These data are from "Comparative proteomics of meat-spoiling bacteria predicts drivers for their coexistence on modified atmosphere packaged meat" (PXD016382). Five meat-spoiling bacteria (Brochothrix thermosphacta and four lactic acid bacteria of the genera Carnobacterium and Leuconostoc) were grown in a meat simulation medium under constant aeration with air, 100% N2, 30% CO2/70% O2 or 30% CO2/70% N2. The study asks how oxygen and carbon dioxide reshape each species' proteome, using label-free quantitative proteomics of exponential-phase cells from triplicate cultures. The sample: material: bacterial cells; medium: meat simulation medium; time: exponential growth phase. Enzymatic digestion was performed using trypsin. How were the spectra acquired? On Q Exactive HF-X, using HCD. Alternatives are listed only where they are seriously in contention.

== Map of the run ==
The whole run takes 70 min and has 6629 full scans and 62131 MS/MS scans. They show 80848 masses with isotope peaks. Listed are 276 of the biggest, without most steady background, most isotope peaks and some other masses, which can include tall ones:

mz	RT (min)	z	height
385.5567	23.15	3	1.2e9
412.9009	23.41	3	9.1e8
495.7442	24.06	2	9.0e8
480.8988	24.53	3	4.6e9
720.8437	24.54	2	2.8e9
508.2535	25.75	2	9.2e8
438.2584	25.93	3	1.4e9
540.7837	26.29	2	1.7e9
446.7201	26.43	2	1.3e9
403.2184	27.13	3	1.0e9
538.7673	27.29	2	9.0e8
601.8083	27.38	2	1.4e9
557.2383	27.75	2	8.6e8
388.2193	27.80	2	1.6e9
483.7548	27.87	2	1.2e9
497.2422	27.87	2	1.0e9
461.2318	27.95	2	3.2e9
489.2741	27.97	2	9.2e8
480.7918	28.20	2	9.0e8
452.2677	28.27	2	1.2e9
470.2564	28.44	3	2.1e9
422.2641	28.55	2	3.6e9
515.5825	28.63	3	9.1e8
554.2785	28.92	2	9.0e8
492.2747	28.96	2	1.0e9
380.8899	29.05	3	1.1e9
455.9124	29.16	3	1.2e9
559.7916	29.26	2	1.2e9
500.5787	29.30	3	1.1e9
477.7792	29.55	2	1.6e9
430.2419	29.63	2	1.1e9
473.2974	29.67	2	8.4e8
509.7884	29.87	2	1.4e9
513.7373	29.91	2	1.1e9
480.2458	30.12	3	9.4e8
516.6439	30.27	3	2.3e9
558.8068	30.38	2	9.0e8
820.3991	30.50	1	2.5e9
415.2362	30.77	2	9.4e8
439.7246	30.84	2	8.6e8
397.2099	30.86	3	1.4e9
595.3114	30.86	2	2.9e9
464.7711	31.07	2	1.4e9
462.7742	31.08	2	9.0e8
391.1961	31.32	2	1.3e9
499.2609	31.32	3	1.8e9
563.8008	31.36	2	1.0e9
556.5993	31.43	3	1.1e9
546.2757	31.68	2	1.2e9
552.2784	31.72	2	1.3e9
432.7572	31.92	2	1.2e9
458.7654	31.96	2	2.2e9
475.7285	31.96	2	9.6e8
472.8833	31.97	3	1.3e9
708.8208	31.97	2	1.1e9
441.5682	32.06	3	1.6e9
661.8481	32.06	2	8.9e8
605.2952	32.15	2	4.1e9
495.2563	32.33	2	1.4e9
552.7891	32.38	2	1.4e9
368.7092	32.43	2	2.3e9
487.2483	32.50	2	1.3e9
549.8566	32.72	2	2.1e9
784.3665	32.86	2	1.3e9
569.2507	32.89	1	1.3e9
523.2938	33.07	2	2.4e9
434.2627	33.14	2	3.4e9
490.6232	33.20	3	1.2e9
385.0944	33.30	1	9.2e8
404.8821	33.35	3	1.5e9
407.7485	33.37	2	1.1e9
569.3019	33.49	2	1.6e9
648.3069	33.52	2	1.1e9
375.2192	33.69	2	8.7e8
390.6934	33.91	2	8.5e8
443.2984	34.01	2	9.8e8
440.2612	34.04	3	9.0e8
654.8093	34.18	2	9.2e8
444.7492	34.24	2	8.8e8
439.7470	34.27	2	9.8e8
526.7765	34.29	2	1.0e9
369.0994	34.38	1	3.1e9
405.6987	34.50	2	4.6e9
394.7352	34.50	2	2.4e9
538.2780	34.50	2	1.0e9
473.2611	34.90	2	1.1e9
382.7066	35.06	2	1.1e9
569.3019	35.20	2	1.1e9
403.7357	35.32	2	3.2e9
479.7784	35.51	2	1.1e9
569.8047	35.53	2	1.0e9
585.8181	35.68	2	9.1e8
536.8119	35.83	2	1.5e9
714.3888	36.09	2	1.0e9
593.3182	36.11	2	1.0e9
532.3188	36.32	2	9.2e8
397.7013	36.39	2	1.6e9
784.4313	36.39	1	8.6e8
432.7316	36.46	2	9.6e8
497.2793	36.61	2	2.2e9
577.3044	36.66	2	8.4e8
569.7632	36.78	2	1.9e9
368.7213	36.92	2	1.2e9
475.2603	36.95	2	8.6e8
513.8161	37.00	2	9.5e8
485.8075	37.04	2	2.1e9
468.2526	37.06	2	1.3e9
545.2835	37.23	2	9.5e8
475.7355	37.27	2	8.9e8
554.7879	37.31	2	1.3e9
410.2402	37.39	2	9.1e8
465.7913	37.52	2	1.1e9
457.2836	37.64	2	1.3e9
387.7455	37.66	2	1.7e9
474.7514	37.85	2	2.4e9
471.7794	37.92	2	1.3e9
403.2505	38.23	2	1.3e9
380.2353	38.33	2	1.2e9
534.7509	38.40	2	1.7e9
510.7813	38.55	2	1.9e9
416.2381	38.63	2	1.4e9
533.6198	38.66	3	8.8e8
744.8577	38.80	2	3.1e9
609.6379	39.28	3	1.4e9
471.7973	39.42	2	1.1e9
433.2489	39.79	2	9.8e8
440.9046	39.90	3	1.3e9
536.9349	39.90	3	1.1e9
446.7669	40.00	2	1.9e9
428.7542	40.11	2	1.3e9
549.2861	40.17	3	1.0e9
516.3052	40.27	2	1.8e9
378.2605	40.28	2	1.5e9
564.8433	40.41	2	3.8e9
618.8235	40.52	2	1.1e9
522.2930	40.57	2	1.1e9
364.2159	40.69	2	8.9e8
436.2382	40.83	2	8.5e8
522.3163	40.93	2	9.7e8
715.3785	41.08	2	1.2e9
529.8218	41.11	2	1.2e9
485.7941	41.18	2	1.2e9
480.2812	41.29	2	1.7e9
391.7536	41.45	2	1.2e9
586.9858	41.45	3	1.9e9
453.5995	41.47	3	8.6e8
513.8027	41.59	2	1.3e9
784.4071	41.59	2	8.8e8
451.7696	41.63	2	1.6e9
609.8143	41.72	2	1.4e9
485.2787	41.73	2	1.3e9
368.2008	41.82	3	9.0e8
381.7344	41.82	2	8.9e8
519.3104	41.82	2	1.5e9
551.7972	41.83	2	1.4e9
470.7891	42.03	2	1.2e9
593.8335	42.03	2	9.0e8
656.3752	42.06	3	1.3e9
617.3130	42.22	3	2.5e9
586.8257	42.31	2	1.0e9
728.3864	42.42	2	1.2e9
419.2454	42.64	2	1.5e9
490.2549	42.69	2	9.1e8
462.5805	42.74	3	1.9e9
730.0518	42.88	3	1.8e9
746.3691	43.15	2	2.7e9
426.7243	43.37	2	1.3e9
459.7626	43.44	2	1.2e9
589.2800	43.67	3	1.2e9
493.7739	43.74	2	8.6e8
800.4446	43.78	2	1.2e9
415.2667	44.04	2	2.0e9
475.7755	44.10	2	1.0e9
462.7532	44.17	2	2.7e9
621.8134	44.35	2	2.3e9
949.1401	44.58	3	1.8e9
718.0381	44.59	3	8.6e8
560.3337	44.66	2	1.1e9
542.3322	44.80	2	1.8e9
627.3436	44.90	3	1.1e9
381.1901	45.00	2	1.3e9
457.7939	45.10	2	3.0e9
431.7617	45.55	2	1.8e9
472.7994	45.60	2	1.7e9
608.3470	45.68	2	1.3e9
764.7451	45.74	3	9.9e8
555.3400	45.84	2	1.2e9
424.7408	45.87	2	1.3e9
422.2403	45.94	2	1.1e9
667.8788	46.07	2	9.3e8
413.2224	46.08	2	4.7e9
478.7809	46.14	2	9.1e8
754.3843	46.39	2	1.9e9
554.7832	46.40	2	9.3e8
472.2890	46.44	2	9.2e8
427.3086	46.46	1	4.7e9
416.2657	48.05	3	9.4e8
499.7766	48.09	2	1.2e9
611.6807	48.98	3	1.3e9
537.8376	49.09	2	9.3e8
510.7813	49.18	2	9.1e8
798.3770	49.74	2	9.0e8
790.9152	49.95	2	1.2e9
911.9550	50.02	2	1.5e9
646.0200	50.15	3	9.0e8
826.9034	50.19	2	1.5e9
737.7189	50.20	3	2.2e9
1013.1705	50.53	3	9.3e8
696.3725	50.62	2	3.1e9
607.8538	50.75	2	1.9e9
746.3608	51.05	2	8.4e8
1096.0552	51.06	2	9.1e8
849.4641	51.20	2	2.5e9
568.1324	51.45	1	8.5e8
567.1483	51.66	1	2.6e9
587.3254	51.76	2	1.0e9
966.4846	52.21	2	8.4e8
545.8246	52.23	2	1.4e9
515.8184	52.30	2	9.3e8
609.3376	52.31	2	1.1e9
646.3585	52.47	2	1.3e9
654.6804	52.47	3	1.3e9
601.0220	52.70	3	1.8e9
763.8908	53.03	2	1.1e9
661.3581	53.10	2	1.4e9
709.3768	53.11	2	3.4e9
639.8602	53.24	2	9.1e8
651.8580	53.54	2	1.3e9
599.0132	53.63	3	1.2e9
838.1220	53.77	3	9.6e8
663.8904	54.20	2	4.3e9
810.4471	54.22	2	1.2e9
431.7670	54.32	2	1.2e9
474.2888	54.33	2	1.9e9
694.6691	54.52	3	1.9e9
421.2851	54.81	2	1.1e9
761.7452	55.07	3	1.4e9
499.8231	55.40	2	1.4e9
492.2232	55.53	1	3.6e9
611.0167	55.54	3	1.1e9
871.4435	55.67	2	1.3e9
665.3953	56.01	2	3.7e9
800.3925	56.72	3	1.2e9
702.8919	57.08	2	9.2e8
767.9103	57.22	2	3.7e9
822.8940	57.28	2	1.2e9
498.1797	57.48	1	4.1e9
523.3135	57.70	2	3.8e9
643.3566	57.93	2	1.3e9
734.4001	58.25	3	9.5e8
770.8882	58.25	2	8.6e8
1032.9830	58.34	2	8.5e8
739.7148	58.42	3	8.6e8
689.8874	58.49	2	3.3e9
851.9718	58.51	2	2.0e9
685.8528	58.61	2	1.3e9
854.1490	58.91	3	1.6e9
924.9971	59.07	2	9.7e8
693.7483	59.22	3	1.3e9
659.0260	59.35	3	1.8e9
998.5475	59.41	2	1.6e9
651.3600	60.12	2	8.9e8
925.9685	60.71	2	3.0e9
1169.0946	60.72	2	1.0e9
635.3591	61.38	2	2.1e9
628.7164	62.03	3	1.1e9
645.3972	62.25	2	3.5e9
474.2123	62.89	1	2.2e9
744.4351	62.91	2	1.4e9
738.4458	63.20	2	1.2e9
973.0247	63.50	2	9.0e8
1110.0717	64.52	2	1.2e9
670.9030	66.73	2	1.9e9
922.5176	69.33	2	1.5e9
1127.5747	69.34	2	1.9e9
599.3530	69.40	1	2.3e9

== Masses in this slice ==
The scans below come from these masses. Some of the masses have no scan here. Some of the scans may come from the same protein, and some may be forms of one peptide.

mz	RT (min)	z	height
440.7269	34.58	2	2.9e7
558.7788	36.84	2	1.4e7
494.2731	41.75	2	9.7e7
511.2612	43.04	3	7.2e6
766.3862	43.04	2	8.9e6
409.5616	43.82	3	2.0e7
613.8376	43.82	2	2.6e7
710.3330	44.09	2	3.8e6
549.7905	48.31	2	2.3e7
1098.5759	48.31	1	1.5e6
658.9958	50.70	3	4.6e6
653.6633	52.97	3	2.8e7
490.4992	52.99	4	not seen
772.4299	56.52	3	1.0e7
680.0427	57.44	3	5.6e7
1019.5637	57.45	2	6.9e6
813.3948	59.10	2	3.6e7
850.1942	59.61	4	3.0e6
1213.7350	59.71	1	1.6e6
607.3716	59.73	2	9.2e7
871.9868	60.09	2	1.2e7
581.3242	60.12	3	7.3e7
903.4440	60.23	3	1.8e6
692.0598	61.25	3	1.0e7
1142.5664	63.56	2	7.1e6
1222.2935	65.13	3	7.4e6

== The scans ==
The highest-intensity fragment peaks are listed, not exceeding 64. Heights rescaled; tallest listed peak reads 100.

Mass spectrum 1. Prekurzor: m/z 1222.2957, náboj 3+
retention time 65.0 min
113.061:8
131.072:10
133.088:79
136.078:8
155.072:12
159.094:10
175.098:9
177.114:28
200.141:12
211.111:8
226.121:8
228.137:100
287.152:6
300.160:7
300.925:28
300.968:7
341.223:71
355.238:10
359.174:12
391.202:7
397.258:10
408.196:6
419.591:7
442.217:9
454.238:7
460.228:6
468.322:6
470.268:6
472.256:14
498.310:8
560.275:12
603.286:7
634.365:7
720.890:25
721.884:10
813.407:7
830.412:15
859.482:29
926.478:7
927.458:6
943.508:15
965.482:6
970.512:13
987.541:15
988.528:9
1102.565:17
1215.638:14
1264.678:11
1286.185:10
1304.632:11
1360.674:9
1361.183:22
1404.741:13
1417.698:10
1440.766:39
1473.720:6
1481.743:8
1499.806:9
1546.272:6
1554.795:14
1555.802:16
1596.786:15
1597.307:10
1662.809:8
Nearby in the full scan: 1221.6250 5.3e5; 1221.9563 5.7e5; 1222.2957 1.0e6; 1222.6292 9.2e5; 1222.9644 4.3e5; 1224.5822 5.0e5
Explained peaks: 397.26: y3, 498.31: y4, 859.48: y7, 987.54: y8, 1102.57: y9, 1215.64: y10, 1440.77: y12, 720.89: y12++, 1555.80: y13, 965.48: y16++, 1304.63: y22++, 1361.18: y23++, 1417.70: y24++, 1481.74: y25++, 1546.27: y26++, 1596.79: y27++, 228.14: b2, 341.22: b3, 472.26: b4, 830.41: b7, 943.51: b8, 970.51: y8-NH3, 211.11: b2-NH3, 813.41: b7-NH3, 926.48: b8-NH3, 200.14: a2, 226.12: PQ internal, 300.16: AEV internal, 355.24: QII internal, 454.24: N[Deamidated]PQL internal, 460.23: NLMT internal, 470.27: QIID internal, 136.08: imm Y, 159.09: imm W
ID: INLMTEQIIDYTAEVTSWN[Deamidated]PQLDQPTYTHLK at M+1
Match probability: 0.90

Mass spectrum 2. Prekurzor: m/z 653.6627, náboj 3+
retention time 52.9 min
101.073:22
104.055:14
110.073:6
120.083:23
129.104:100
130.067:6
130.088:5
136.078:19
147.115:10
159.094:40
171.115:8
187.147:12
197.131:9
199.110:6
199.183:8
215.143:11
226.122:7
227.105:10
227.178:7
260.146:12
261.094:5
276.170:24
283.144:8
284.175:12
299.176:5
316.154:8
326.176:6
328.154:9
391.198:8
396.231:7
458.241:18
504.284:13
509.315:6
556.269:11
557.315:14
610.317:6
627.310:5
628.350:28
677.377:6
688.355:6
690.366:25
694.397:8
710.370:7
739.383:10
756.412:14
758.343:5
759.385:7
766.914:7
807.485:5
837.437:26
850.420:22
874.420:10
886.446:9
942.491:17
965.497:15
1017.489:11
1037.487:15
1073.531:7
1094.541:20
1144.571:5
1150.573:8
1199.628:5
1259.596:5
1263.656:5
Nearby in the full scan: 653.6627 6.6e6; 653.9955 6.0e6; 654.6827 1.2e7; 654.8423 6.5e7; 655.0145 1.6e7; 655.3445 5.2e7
Explained peaks: 147.12: y1, 284.18: y2, 458.24: y4, 557.32: y5, 628.35: y6, 756.41: y7, 942.49: y8, 1073.53: y9, 1144.57: y10, 1259.60: y11, 850.42: y15++, 260.15: b2, 886.45: b8, 1017.49: b9, 129.10: y1-H2O, 130.09: y1-NH3, 739.38: y7-NH3, 299.18: QAV internal, 328.15: PET internal, 556.27: PETLD internal, 627.31: PETLDA internal, 101.07: imm Q, 104.06: imm M, 110.07: imm H, 159.09: imm W
ID: MKPETLDAMWQAVSSHK
Match probability: 0.99
Apparently also in the isolation window: LGEGPQIIIYDASM[Oxidation]VAHK (3+, m/z 653.35): 171.12: b2, 688.36: y6, 874.42: y8, 1037.49: y9, 1150.57: y10, 1263.66: y11

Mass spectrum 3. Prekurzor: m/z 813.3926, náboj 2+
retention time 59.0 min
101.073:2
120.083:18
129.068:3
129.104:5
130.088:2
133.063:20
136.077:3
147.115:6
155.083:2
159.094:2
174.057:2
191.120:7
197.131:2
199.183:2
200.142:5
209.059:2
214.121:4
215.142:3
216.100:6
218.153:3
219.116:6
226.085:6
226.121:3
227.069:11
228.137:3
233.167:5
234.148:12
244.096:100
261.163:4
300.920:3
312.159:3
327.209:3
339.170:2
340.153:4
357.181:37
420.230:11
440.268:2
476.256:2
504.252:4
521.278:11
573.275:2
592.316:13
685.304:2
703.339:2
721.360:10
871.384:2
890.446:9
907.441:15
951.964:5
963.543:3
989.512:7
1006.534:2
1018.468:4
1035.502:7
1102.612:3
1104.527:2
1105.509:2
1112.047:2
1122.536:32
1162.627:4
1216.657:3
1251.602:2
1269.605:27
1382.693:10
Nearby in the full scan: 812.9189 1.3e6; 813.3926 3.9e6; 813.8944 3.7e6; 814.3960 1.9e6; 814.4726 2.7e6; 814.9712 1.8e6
Explained peaks: 147.12: y1, 234.15: y2, 420.23: y3, 521.28: y4, 592.32: y5, 721.36: y6, 907.44: y7, 1035.50: y8, 1122.54: y9, 1269.61: y10, 1382.69: y11, 244.10: b2, 357.18: b3, 504.25: b4, 1105.51: b9, 129.10: y1-H2O, 130.09: y1-NH3, 1018.47: y8-NH3, 1104.53: y9-H2O, 1251.60: y10-H2O, 226.09: b2-H2O, 227.07: b2-NH3, 339.17: b3-H2O, 340.15: b3-NH3, 573.28: b5-H2O, 216.10: a2, 476.26: a4, 233.17: LF-CO internal, 261.16: LF internal, 101.07: imm Q, 120.08: imm F, 159.09: imm W
ID: DQLFSQWEATWSK
Match probability: 0.99

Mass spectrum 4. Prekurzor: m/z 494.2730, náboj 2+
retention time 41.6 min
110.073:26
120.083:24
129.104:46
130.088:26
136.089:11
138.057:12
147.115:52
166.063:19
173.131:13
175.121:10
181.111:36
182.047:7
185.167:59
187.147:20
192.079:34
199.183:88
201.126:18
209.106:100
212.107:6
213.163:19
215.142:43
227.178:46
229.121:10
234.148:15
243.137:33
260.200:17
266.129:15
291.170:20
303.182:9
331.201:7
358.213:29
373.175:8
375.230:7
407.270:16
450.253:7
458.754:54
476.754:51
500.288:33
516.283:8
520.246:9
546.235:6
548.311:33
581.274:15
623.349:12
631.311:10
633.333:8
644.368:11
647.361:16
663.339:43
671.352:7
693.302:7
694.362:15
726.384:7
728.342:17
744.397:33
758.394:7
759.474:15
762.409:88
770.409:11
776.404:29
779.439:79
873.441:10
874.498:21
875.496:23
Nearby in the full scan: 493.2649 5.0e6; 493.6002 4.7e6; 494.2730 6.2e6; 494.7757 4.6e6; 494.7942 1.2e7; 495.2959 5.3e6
Explained peaks: 147.12: y1, 260.20: y2, 407.27: y3, 623.35: y5, 779.44: y7, 458.75: y8++, 209.11: b2, 266.13: b3, 581.27: b6, 728.34: b7, 129.10: y1-H2O, 130.09: y1-NH3, 762.41: y7-NH3, 181.11: a2, 373.18: GVTD internal, 110.07: imm H, 120.08: imm F
ID: AHGVTDFLK
Match probability: 0.99
Apparently also in the isolation window: LLVDSGLSGK (2+, m/z 494.79): 227.18: b2, 291.17: y3, 548.31: y6, 663.34: y7, 875.50: y9

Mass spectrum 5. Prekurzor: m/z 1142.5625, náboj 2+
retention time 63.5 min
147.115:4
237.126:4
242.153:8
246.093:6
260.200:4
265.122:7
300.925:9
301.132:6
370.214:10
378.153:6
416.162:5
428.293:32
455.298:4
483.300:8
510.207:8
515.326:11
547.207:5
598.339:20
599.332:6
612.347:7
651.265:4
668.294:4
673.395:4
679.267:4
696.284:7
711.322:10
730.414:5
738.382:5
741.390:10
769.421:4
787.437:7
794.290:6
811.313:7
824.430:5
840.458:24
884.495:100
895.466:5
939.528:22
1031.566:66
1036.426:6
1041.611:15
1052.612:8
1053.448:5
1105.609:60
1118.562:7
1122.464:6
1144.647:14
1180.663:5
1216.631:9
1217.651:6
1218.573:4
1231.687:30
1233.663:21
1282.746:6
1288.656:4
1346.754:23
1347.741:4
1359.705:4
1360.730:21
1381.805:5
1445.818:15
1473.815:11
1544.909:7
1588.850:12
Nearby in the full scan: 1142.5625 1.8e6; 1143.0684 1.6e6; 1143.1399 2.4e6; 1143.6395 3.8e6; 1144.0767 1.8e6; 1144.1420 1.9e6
Explained peaks: 147.12: y1, 260.20: y2, 428.29: y4, 515.33: y5, 673.40: y7, 730.41: y8, 787.44: y9, 884.50: y10, 1031.57: y11, 1144.65: y12, 1231.69: y13, 1360.73: y14, 1473.82: y15, 1588.85: y16, 265.12: b2, 510.21: b4, 696.28: b5, 811.31: b6, 1053.45: b8, 769.42: y9-H2O, 378.15: b3-H2O, 679.27: b5-NH3, 794.29: b6-NH3, 1036.43: b8-NH3, 1122.46: b9-H2O, 237.13: a2, 668.29: a5, 246.09: MN internal, 301.13: NW internal, 416.16: NWD internal, 547.21: MNWD internal
ID: YTMNWDLESIFPGGSASPALK
Match probability: 0.99

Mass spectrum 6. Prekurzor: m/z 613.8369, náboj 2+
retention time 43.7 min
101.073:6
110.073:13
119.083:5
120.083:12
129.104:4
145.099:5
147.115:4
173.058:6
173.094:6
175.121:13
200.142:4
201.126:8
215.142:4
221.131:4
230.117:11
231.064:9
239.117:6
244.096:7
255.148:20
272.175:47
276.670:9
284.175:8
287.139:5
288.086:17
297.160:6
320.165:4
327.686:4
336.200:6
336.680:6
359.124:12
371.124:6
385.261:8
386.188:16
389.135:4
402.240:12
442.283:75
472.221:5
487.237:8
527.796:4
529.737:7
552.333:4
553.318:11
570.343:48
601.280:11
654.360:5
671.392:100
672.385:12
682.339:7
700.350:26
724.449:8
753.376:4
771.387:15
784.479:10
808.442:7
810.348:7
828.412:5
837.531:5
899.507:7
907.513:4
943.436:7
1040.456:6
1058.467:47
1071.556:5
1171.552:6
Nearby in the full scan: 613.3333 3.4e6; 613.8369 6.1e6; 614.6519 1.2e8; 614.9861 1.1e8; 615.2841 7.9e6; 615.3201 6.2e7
Explained peaks: 147.12: y1, 808.44: y6, 907.51: y7, 527.80: y8++, 173.09: b2, 320.17: b3, 129.10: y1-H2O, 145.10: a2, 120.08: imm F
ID: TAFVDYLNRK
Match probability: 0.90
Apparently also in the isolation window: TFHTGGVAGDDITQGLPR (3+, m/z 614.65): 175.12: y1, 272.18: y2, 385.26: y3, 386.19: b3, 442.28: y4, 487.24: b4, 570.34: y5, 601.28: b6, 671.39: y6, 700.35: b7, 771.39: b8, 784.48: y7, 828.41: b9, 899.51: y8, 943.44: b10, 1058.47: b11, 1071.56: y10, 1171.55: b12

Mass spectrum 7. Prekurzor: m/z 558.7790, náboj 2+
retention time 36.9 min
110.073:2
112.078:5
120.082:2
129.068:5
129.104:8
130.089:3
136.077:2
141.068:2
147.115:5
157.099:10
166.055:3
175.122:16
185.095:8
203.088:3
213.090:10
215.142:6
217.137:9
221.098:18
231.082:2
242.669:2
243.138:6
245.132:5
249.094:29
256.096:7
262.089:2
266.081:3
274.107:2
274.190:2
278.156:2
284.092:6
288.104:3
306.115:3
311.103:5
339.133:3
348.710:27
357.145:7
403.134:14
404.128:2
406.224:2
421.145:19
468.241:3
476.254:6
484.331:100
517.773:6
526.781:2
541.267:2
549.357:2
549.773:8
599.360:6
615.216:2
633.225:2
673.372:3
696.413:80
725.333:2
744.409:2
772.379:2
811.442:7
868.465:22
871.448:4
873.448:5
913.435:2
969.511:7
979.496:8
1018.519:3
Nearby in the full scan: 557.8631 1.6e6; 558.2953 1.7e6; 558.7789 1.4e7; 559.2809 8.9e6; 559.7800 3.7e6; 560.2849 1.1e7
Explained peaks: 175.12: y1, 274.19: y2, 484.33: y4, 599.36: y5, 696.41: y6, 348.71: y6++, 811.44: y7, 406.22: y7++, 868.47: y8, 969.51: y9, 249.09: b2, 306.12: b3, 421.15: b4, 633.23: b6, 476.25: y9-H2O++, 185.10: b2-CH4SO, 231.08: b2-H2O, 288.10: b3-H2O, 357.15: b4-CH4SO, 403.13: b4-H2O, 615.22: b6-H2O, 221.10: a2, 526.78: precursor-CH4SO++, 549.77: precursor-H2O++, 213.09: DP internal, 256.10: TGD-H2O internal, 274.11: TGD internal
ID: M[Oxidation]TGDPDPLVR
Match probability: 0.99

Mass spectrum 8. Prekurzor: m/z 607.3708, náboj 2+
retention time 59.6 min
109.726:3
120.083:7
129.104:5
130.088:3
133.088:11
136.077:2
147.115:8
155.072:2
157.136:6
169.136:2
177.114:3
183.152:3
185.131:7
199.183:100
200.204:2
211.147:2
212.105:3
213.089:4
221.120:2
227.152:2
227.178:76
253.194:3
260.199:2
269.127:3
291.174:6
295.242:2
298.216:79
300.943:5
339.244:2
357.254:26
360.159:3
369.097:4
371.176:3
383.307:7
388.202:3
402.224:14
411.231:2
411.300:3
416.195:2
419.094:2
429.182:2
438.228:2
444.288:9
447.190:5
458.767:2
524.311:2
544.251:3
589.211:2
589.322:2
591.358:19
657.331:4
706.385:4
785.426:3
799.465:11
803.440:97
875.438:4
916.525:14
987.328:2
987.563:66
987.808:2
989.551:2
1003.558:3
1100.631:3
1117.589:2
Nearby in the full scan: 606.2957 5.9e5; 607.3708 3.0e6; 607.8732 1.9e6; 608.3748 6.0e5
Explained peaks: 147.12: y1, 260.20: y2, 357.25: y3, 444.29: y4, 591.36: y5, 706.39: y6, 803.44: y7, 402.22: y7++, 916.53: y8, 458.77: y8++, 987.56: y9, 227.18: b2, 298.22: b3, 411.30: b4, 129.10: y1-H2O, 130.09: y1-NH3, 339.24: y3-H2O, 785.43: y7-H2O, 199.18: a2, 383.31: a4, 157.14: IA-CO internal, 183.15: LP-CO internal, 185.13: IA internal, 211.15: LP internal, 213.09: PD internal, 360.16: PDF internal, 447.19: PDFS internal, 657.33: PDFSPI internal, 120.08: imm F
ID: LIALPDFSPIK
Match probability: 0.99

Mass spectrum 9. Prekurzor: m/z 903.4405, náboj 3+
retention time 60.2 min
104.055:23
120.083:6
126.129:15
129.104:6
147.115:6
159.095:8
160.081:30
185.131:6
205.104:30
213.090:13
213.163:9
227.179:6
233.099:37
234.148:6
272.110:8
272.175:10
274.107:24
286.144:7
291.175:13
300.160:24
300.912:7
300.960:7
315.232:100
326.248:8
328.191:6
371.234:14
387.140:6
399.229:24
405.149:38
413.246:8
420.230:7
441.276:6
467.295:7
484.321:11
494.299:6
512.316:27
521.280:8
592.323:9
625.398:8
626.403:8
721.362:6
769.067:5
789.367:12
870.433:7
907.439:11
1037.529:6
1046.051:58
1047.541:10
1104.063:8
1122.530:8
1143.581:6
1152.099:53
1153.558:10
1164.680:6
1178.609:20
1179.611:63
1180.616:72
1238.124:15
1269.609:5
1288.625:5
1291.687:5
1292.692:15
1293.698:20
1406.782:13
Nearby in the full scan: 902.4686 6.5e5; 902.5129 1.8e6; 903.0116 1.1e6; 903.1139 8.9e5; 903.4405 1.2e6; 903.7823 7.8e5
Explained peaks: 147.12: y1, 234.15: y2, 420.23: y3, 521.28: y4, 721.36: y6, 907.44: y7, 1122.53: y9, 1269.61: y10, 1046.05: y17++, 1152.10: y19++, 1238.12: y21++, 233.10: b2, 405.15: b4, 129.10: y1-H2O, 1037.53: y17-NH3++, 1143.58: y19-NH3++, 272.11: b3-H2O, 387.14: b4-H2O, 205.10: a2, 274.11: TGD internal, 104.06: imm M, 120.08: imm F, 159.10: imm W
ID: MTGDPDPLVRDQLFSQWEATWSK at M+1
Match probability: 0.99

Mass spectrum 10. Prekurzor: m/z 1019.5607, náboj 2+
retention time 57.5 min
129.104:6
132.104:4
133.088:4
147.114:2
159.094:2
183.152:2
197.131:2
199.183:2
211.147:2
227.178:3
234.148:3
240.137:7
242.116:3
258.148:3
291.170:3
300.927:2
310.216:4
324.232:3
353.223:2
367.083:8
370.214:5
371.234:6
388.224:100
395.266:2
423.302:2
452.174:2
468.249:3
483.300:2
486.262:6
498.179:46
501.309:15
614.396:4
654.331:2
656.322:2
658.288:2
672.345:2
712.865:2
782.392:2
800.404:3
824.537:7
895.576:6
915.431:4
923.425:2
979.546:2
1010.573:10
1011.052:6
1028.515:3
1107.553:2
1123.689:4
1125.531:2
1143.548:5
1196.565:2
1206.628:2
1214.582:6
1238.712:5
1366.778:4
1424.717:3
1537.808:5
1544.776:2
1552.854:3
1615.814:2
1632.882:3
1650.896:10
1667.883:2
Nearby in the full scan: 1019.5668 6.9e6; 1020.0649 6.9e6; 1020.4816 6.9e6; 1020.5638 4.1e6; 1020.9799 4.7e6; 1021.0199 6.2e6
Explained peaks: 147.11: y1, 234.15: y2, 291.17: y3, 388.22: y4, 501.31: y5, 614.40: y6, 824.54: y8, 895.58: y9, 1123.69: y11, 1238.71: y12, 1366.78: y13, 1552.85: y14, 1667.88: y15, 258.15: b2, 371.23: b3, 486.26: b4, 672.35: b5, 800.40: b6, 915.43: b7, 1028.52: b8, 1143.55: b9, 1214.58: b10, 656.32: b11++, 1424.72: b12, 712.87: b12++, 1537.81: b13, 1650.90: b14, 129.10: y1-H2O, 370.21: y4-H2O, 483.30: y5-H2O, 240.14: b2-H2O, 353.22: b3-H2O, 468.25: b4-H2O, 654.33: b5-H2O, 782.39: b6-H2O, 1125.53: b9-H2O, 1196.57: b10-H2O, 1632.88: b14-H2O, 1011.05: precursor-NH3++, 183.15: PI-CO internal, 199.18: II-CO internal, 211.15: PI internal, 227.18: II internal, 242.12: PGS internal, 324.23: PII internal, 159.09: imm W
ID: EKLDWQDLDAPIIIPGSK
Match probability: 0.99
Apparently also in the isolation window: VPIIAGTGSFNTAETIAFTK (2+, m/z 1019.55): 197.13: b2, 310.22: b3, 423.30: b4, 1544.78: y15, 1615.81: y16

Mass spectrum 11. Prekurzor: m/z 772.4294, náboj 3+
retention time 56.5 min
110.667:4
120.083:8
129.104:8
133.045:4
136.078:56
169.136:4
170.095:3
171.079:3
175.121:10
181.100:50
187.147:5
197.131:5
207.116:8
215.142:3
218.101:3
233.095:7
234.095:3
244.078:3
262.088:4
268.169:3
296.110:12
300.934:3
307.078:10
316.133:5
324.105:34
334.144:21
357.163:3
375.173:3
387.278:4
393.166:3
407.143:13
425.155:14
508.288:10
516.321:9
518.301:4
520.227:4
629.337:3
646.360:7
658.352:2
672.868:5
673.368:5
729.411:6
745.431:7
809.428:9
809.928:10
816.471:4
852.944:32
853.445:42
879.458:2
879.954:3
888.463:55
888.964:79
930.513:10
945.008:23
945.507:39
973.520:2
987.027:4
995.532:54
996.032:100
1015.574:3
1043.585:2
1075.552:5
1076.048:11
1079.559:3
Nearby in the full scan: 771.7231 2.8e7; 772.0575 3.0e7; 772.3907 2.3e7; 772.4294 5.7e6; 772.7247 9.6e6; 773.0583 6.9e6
Explained peaks: 518.30: y5, 646.36: y6, 745.43: y7, 816.47: y8, 930.51: y9, 129.10: y1-H2O, 629.34: y6-NH3, 120.08: imm F, 136.08: imm Y
ID: IKYGLTQSFSFINAVQSANVK
Match probability: 0.90

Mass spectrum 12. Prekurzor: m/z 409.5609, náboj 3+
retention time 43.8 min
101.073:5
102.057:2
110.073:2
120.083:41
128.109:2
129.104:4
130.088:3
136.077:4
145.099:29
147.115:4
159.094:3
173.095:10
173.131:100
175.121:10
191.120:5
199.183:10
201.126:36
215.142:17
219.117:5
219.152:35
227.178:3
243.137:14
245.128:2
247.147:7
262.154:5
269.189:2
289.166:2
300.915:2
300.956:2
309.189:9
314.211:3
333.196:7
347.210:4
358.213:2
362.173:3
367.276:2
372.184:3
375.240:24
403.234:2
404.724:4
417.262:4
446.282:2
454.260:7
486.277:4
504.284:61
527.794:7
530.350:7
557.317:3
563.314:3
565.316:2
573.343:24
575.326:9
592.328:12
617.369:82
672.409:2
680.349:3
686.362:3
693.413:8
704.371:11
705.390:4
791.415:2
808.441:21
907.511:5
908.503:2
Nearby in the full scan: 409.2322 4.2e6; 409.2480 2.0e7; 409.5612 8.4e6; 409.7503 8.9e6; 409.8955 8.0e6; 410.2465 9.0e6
Same neutral mass as scan 6, at another charge and at about the same time. The peaks in common include that scan's b2, y1, y6, y7 and y8++.
Explained peaks: 147.12: y1, 417.26: y3, 530.35: y4, 693.41: y5, 347.21: y5++, 808.44: y6, 404.72: y6++, 907.51: y7, 454.26: y7++, 527.79: y8++, 563.31: y9++, 173.10: b2, 129.10: y1-H2O, 130.09: y1-NH3, 791.42: y6-NH3, 145.10: a2, 362.17: FVD internal, 120.08: imm F, 136.08: imm Y
ID: TAFVDYLNRK
Match probability: 0.99

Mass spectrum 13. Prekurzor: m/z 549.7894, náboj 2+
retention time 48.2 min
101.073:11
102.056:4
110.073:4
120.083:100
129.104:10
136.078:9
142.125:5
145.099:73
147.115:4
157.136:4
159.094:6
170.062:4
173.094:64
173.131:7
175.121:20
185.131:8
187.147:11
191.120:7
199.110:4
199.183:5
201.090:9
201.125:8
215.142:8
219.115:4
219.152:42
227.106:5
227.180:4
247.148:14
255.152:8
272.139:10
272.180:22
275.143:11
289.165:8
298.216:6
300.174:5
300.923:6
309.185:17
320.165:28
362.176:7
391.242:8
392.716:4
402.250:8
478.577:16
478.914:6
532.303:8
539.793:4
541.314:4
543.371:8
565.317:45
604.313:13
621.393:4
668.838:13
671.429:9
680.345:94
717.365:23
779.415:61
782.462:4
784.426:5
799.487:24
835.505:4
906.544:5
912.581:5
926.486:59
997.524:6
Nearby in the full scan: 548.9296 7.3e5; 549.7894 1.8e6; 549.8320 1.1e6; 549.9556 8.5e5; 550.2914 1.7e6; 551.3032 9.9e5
Compared with scan 6, the neutral mass is about 128.10 Da lighter. Recurring here: that scan's b2 and b3. Moved by the same mass: scan 6's y6 to 680.35 (y5 here), y7 to 779.42 (y6 here).
Explained peaks: 175.12: y1, 289.17: y2, 402.25: y3, 565.32: y4, 680.35: y5, 779.42: y6, 926.49: y7, 997.52: y8, 173.09: b2, 320.17: b3, 272.14: y2-NH3, 145.10: a2, 191.12: AF-CO internal, 219.12: AF internal, 219.15: FV-CO internal, 247.15: FV internal, 362.18: FVD internal, 120.08: imm F, 136.08: imm Y
ID: TAFVDYLNR
Match probability: 0.99
Apparently also in the isolation window: WIQQAILAR (2+, m/z 549.83): 300.17: b2, 543.37: y5, 671.43: y6, 799.49: y7, 912.58: y8

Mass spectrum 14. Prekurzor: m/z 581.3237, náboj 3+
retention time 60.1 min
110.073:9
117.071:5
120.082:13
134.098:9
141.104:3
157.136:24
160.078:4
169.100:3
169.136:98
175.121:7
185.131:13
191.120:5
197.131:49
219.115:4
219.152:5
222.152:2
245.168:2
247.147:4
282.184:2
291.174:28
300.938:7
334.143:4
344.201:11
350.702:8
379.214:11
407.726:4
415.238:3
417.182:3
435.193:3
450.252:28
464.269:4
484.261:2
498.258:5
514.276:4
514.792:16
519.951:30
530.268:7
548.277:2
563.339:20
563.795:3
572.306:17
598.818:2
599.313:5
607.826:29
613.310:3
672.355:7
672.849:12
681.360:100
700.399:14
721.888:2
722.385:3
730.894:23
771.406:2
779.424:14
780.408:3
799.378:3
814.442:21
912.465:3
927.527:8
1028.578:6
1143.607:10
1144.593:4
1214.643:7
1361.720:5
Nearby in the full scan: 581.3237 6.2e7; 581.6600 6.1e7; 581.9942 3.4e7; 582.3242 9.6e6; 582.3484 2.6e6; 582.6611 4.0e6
Explained peaks: 175.12: y1, 379.21: y3, 450.25: y4, 563.34: y5, 700.40: y6, 350.70: y6++, 814.44: y7, 407.73: y7++, 927.53: y8, 464.27: y8++, 1028.58: y9, 514.79: y9++, 1143.61: y10, 572.31: y10++, 1214.64: y11, 607.83: y11++, 1361.72: y12, 681.36: y12++, 730.89: y13++, 779.42: y14++, 519.95: y14+++, 185.13: b2, 282.18: b3, 563.80: y10-NH3++, 598.82: y11-H2O++, 599.31: y11-NH3++, 672.36: y12-H2O++, 672.85: y12-NH3++, 721.89: y13-H2O++, 722.39: y13-NH3++, 157.14: a2, 141.10: AP-CO internal, 169.10: AP internal, 169.14: PV-CO internal, 191.12: FA-CO internal, 197.13: PV internal, 219.12: FA internal, 219.15: VF-CO internal, 247.15: VF internal, 334.14: FAD internal, 344.20: PVF internal, 415.24: APVF internal, 435.19: FADT internal, 530.27: PVFAD internal, 110.07: imm H, 120.08: imm F
ID: LAPVFADTLNHLAGFR
Match probability: 0.99

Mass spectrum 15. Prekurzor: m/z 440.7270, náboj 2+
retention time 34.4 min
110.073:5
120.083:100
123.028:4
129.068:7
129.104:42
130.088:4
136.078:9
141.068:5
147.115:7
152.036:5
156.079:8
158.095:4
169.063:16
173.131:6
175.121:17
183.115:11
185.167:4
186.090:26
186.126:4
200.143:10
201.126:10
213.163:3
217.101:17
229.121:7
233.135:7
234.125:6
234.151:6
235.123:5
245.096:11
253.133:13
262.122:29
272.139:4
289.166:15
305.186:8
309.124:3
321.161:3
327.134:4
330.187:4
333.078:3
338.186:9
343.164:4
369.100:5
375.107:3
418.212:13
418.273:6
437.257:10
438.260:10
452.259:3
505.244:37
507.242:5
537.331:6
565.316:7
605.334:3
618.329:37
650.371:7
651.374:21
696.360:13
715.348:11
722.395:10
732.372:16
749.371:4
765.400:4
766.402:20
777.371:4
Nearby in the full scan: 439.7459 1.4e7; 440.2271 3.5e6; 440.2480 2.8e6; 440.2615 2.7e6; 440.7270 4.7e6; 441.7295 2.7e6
Explained peaks: 175.12: y1, 289.17: y2, 418.21: y3, 505.24: y4, 618.33: y5, 732.37: y6, 262.12: b2, 158.10: y1-NH3, 272.14: y2-NH3, 715.35: y6-NH3, 245.10: b2-NH3, 234.13: a2, 173.13: LS-CO internal, 183.12: LS-H2O internal, 201.13: LS internal, 120.08: imm F
ID: FNLSENR at M+1
Match probability: 0.99

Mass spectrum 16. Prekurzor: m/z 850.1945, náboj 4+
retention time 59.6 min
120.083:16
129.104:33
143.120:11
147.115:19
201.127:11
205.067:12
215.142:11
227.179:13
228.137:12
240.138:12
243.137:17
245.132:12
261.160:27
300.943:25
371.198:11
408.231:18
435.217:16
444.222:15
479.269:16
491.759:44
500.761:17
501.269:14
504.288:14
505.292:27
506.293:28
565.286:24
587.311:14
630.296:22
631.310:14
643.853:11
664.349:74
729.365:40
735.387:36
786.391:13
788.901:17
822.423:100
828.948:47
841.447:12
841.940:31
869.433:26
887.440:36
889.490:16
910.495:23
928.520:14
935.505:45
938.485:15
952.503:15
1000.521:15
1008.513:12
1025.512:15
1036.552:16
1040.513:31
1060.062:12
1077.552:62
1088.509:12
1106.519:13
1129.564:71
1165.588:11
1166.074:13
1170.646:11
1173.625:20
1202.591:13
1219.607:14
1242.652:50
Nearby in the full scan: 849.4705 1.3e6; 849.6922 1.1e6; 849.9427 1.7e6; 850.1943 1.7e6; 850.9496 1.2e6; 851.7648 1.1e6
Explained peaks: 147.12: y1, 261.16: y2, 408.23: y3, 479.27: y4, 240.14: y4++, 664.35: y6, 735.39: y7, 822.42: y8, 935.51: y9, 1077.55: y20++, 630.30: b5, 729.37: b6, 786.39: b7, 887.44: b8, 444.22: b8++, 1000.52: b9, 500.76: b9++, 1129.56: b10, 565.29: b10++, 1242.65: b11, 129.10: y1-H2O, 869.43: b8-H2O, 435.22: b8-H2O++, 491.76: b9-H2O++, 1166.07: b21-NH3++, 201.13: LS internal, 215.14: TL internal, 227.18: LL internal, 243.14: IE internal, 245.13: PF internal, 120.08: imm F
ID: HYDTLVGTIEIPFEEKDGTTTLLSAGQAFNK at M+2
Match probability: 0.99

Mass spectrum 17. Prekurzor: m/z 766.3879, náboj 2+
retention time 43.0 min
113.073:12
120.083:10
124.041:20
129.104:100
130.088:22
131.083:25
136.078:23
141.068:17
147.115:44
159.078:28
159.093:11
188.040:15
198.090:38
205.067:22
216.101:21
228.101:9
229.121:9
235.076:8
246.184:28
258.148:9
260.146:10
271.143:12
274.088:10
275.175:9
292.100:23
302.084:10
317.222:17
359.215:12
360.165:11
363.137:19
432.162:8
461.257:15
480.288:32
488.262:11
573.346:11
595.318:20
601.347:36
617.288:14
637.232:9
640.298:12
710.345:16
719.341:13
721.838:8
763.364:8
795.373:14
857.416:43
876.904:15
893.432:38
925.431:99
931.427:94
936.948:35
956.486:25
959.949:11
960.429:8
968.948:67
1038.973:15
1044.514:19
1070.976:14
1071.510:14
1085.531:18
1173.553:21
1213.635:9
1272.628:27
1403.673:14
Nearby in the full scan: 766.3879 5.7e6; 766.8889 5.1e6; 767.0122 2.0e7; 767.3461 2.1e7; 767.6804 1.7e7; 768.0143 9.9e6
Explained peaks: 147.12: y1, 275.18: y2, 461.26: y3, 719.34: y5, 931.43: y7, 1044.51: y8, 1173.55: y9, 1272.63: y10, 1403.67: y11, 260.15: b2, 359.22: b3, 488.26: b4, 601.35: b5, 1071.51: b9, 129.10: y1-H2O, 130.09: y1-NH3, 258.15: y2-NH3, 360.17: MVE internal, 159.09: imm W
ID: KMVEIPDEEWQK
Match probability: 0.99
Apparently also in the isolation window: ASGM[Oxidation]SPYM[Oxidation]NDKEVFDDYAVK (3+, m/z 767.01): 159.08: b2, 216.10: b3, 246.18: y2, 317.22: y3, 363.14: b4, 480.29: y4, 595.32: y5, 710.35: y6, 857.42: y7, 956.49: y8, 1085.53: y9

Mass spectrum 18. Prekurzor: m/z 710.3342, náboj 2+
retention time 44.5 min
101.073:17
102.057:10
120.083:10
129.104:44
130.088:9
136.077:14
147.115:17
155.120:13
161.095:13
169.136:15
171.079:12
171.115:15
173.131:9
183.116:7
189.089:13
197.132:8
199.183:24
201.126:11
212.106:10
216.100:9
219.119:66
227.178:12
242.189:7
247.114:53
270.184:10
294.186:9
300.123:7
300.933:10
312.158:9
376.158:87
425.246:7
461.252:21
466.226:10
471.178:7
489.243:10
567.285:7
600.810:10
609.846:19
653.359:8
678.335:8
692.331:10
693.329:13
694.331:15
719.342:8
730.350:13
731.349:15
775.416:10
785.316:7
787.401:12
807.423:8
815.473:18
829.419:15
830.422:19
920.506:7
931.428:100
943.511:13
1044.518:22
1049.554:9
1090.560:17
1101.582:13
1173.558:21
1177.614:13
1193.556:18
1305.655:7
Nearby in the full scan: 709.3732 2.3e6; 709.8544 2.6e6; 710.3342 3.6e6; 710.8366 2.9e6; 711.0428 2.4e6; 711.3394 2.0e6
Against scan 17, this peptide measures about 112.11 Da lighter. The peaks in common include that scan's y1, y3, y5, y7, y8 and y9. Shifted by that mass: scan 17's b3 to 247.11 (b2 here), b4 to 376.16 (b3 here), b5 to 489.24 (b4 here).
Explained peaks: 147.12: y1, 461.25: y3, 719.34: y5, 931.43: y7, 1044.52: y8, 1173.56: y9, 247.11: b2, 376.16: b3, 489.24: b4, 129.10: y1-H2O, 130.09: y1-NH3, 183.12: b2-CH4SO, 312.16: b3-CH4SO, 425.25: b4-CH4SO, 219.12: a2, 678.34: precursor-CH4SO++, 471.18: PDEE internal, 785.32: PDEEWQ internal, 101.07: imm Q, 102.06: imm E
ID: M[Oxidation]VEIPDEEWQK
Match probability: 0.99

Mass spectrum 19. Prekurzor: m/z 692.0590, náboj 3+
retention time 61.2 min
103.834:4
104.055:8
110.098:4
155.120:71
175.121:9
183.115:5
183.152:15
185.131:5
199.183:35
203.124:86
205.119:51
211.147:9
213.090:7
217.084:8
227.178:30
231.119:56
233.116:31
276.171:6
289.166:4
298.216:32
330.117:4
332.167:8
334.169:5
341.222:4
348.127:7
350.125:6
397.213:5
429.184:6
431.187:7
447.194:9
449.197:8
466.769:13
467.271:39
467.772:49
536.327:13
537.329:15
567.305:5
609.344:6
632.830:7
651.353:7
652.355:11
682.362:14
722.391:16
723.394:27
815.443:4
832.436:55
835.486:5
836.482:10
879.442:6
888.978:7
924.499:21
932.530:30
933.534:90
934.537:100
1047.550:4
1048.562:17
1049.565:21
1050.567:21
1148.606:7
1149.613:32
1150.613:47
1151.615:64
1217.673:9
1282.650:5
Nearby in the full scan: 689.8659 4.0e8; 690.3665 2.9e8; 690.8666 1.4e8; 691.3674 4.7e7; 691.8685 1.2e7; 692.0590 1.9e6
Compared with scan 8, the neutral mass is about 860.43 Da heavier. The peaks in common include that scan's b2 and b3. Moved by the same mass, divided by the ion's charge: scan 8's y3 to 1217.67 (y10 here), y7++ to 832.44 (y14++ here), y8++ to 888.98 (y15++ here).
Explained peaks: 175.12: y1, 289.17: y2, 879.44: y7, 1217.67: y10, 609.34: y10++, 832.44: y14++, 888.98: y15++, 924.50: y16++, 227.18: b2, 298.22: b3, 199.18: a2
ID: LIALPDFSPIKFNLSENR
Match probability: 0.90

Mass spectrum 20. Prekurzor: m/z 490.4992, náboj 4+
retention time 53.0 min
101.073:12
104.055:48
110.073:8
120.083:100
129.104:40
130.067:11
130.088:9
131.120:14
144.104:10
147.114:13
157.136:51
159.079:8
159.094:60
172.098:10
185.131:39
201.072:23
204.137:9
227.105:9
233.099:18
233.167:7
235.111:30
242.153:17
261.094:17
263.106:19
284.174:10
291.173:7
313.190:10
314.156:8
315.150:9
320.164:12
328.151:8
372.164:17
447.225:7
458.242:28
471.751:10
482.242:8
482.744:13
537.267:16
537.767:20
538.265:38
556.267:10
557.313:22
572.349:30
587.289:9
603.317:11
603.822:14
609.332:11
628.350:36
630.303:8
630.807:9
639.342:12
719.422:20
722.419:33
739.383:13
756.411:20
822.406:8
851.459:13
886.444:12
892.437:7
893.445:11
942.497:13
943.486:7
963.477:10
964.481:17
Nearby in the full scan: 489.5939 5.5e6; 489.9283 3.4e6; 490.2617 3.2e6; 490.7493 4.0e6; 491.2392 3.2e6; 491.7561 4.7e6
Same neutral mass as scan 2, in a different charge state and at about the same time. The peaks in common include scan 2's b8, y1, y2, y4, y5, y6, y7 and y8.
Explained peaks: 147.11: y1, 284.17: y2, 458.24: y4, 557.31: y5, 628.35: y6, 756.41: y7, 942.50: y8, 471.75: y8++, 537.27: y9++, 630.30: y11++, 587.29: b5, 886.44: b8, 129.10: y1-H2O, 130.09: y1-NH3, 739.38: y7-NH3, 235.11: b4-NH3++, 556.27: PETLD internal, 101.07: imm Q, 104.06: imm M, 110.07: imm H, 159.09: imm W, 537.77: y9++ 13C, 630.81: y11++ 13C
ID: MKPETLDAMWQAVSSHK
Match probability: 0.99

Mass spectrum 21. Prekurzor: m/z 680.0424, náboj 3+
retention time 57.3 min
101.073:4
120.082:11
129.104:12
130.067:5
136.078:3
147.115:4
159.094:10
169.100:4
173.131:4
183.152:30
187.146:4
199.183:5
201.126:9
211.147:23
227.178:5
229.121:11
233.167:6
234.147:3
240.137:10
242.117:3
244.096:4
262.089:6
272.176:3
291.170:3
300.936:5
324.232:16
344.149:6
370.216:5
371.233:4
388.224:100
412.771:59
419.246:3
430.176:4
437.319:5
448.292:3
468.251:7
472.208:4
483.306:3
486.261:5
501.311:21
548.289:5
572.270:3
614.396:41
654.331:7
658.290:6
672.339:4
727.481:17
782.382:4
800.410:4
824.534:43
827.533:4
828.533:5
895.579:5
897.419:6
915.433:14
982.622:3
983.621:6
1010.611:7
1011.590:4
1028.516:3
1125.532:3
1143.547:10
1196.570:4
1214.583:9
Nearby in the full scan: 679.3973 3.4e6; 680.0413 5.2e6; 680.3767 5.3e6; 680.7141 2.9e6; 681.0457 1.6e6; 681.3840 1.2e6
The same neutral mass as scan 10, at another charge and at about the same time. Recurring here: that scan's y1, y2, y3, y4, y5, y6, y8 and y9.
Explained peaks: 147.12: y1, 234.15: y2, 291.17: y3, 388.22: y4, 501.31: y5, 614.40: y6, 727.48: y7, 824.53: y8, 412.77: y8++, 895.58: y9, 448.29: y9++, 371.23: b3, 486.26: b4, 672.34: b5, 800.41: b6, 915.43: b7, 1028.52: b8, 1143.55: b9, 1214.58: b10, 129.10: y1-H2O, 370.22: y4-H2O, 240.14: b2-H2O, 468.25: b4-H2O, 654.33: b5-H2O, 897.42: b7-H2O, 1125.53: b9-H2O, 1196.57: b10-H2O, 169.10: AP internal, 183.15: PI-CO internal, 199.18: II-CO internal, 201.13: LD-CO internal, 211.15: PI internal, 227.18: II internal, 229.12: LD internal, 242.12: PGS internal, 244.10: QD internal, 324.23: PII internal, 344.15: DLD internal, 430.18: DWQ internal, 437.32: PIII internal, 472.21: QDLD internal, 101.07: imm Q, 159.09: imm W
ID: EKLDWQDLDAPIIIPGSK
Match probability: 0.99

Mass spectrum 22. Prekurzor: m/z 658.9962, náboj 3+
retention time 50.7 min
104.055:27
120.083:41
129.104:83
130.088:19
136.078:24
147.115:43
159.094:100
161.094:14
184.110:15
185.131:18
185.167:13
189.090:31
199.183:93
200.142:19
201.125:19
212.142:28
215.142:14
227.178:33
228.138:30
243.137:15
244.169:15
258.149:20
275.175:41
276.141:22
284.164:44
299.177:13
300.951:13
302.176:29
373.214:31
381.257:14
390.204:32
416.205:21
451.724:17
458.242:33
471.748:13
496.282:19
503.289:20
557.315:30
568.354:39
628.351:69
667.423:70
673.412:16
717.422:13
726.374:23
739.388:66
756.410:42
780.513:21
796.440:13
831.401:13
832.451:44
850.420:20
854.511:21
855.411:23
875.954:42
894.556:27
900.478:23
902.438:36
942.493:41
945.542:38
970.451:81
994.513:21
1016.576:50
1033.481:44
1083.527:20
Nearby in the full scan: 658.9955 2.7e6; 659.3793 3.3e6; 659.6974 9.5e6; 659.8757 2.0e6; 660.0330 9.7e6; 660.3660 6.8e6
Compared with scan 20, the neutral mass is about 16.00 Da heavier. Recurring here: scan 20's y1, y4, y5, y6, y7, y8 and y8++. Shifted by that mass: that scan's b8 to 902.44.
Explained peaks: 147.12: y1, 458.24: y4, 557.32: y5, 628.35: y6, 756.41: y7, 942.49: y8, 471.75: y8++, 850.42: y15++, 276.14: b2, 831.40: b7, 416.21: b7++, 902.44: b8, 451.72: b8++, 1033.48: b9, 129.10: y1-H2O, 130.09: y1-NH3, 739.39: y7-NH3, 212.14: b2-CH4SO, 258.15: AVS internal, 299.18: QAV internal, 104.06: imm M, 159.09: imm W
ID: M[Oxidation]KPETLDAMWQAVSSHK
Match probability: 0.99

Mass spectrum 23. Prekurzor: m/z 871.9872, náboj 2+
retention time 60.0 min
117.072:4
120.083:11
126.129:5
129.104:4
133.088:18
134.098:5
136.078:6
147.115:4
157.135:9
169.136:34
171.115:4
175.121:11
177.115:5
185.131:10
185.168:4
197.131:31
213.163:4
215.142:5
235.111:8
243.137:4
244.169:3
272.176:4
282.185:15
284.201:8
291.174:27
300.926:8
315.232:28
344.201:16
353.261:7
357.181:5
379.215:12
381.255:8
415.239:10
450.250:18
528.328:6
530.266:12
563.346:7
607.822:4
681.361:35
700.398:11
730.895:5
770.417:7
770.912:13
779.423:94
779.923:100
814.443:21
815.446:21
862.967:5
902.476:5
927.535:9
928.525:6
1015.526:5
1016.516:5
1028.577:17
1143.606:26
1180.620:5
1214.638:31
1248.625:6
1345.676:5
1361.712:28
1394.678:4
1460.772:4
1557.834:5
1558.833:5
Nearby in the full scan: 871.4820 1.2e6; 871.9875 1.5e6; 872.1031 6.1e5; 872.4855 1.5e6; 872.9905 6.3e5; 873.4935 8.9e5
Explained peaks: 175.12: y1, 379.22: y3, 450.25: y4, 700.40: y6, 814.44: y7, 927.54: y8, 1028.58: y9, 1143.61: y10, 1214.64: y11, 607.82: y11++, 1361.71: y12, 681.36: y12++, 1460.77: y13, 730.90: y13++, 1557.83: y14, 779.42: y14++, 185.13: b2, 282.19: b3, 381.26: b4, 528.33: b5, 815.45: b8, 928.53: b9, 770.42: y14-H2O++, 770.91: y14-NH3++, 157.14: a2, 353.26: a4, 862.97: precursor-NH3++, 169.14: PV-CO internal, 197.13: PV internal, 215.14: TL internal, 344.20: PVF internal, 415.24: APVF internal, 530.27: PVFAD internal, 120.08: imm F, 779.92: y14++ 13C, 1558.83: y14 13C
ID: LAPVFADTLNHLAGFR at M+1
Match probability: 0.99

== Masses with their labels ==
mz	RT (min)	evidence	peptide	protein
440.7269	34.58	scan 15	FNLSENR at M+1	M3 family oligoendopeptidase (A0AAW9JS55)
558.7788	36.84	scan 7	M[Oxidation]TGDPDPLVR	M3 family oligoendopeptidase (A0AAW9JS55)
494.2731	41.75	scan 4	AHGVTDFLK	M3 family oligoendopeptidase (A0AAW9JS55)
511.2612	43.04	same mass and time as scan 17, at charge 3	KMVEIPDEEWQK	M3 family oligoendopeptidase (A0AAW9JS55)
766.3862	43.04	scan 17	KMVEIPDEEWQK	M3 family oligoendopeptidase (A0AAW9JS55)
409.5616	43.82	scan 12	TAFVDYLNRK	M3 family oligoendopeptidase (A0AAW9JS55)
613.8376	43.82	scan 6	TAFVDYLNRK	M3 family oligoendopeptidase (A0AAW9JS55)
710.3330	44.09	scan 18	M[Oxidation]VEIPDEEWQK	M3 family oligoendopeptidase (A0AAW9JS55)
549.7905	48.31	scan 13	TAFVDYLNR	M3 family oligoendopeptidase (A0AAW9JS55)
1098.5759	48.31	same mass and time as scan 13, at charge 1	TAFVDYLNR	M3 family oligoendopeptidase (A0AAW9JS55)
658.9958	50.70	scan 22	M[Oxidation]KPETLDAMWQAVSSHK	M3 family oligoendopeptidase (A0AAW9JS55)
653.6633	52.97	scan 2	MKPETLDAMWQAVSSHK	M3 family oligoendopeptidase (A0AAW9JS55)
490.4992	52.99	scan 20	MKPETLDAMWQAVSSHK	M3 family oligoendopeptidase (A0AAW9JS55)
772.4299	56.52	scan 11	IKYGLTQSFSFINAVQSANVK	M3 family oligoendopeptidase (A0AAW9JS55)
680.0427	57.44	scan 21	EKLDWQDLDAPIIIPGSK	M3 family oligoendopeptidase (A0AAW9JS55)
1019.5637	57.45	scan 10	EKLDWQDLDAPIIIPGSK	M3 family oligoendopeptidase (A0AAW9JS55)
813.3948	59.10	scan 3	DQLFSQWEATWSK	M3 family oligoendopeptidase (A0AAW9JS55)
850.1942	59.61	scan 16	HYDTLVGTIEIPFEEKDGTTTLLSAGQAFNK at M+2	M3 family oligoendopeptidase (A0AAW9JS55)
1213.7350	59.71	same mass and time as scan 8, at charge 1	LIALPDFSPIK	M3 family oligoendopeptidase (A0AAW9JS55)
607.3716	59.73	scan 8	LIALPDFSPIK	M3 family oligoendopeptidase (A0AAW9JS55)
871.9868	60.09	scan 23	LAPVFADTLNHLAGFR at M+1	M3 family oligoendopeptidase (A0AAW9JS55)
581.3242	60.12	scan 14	LAPVFADTLNHLAGFR	M3 family oligoendopeptidase (A0AAW9JS55)
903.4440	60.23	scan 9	MTGDPDPLVRDQLFSQWEATWSK at M+1	M3 family oligoendopeptidase (A0AAW9JS55)
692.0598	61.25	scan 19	LIALPDFSPIKFNLSENR	M3 family oligoendopeptidase (A0AAW9JS55)
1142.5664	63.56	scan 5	YTMNWDLESIFPGGSASPALK	M3 family oligoendopeptidase (A0AAW9JS55)
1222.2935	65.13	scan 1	INLMTEQIIDYTAEVTSWN[Deamidated]PQLDQPTYTHLK at M+1	M3 family oligoendopeptidase (A0AAW9JS55)

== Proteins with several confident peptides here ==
- Scans 1, 2, 3, 4, 5, 6, 7, 8, 9, 10, 11, 12, 13, 14, 15, 16, 17, 18, 19, 20, 21, 22 and 23: 18 peptides of M3 family oligoendopeptidase (RAK27_06750, A0AAW9JS55). These scans cover residues 3-23, 26-56, 65-85, 113-142, 171-240, 246-254, 262-288 and 295-312 of its 603 residues.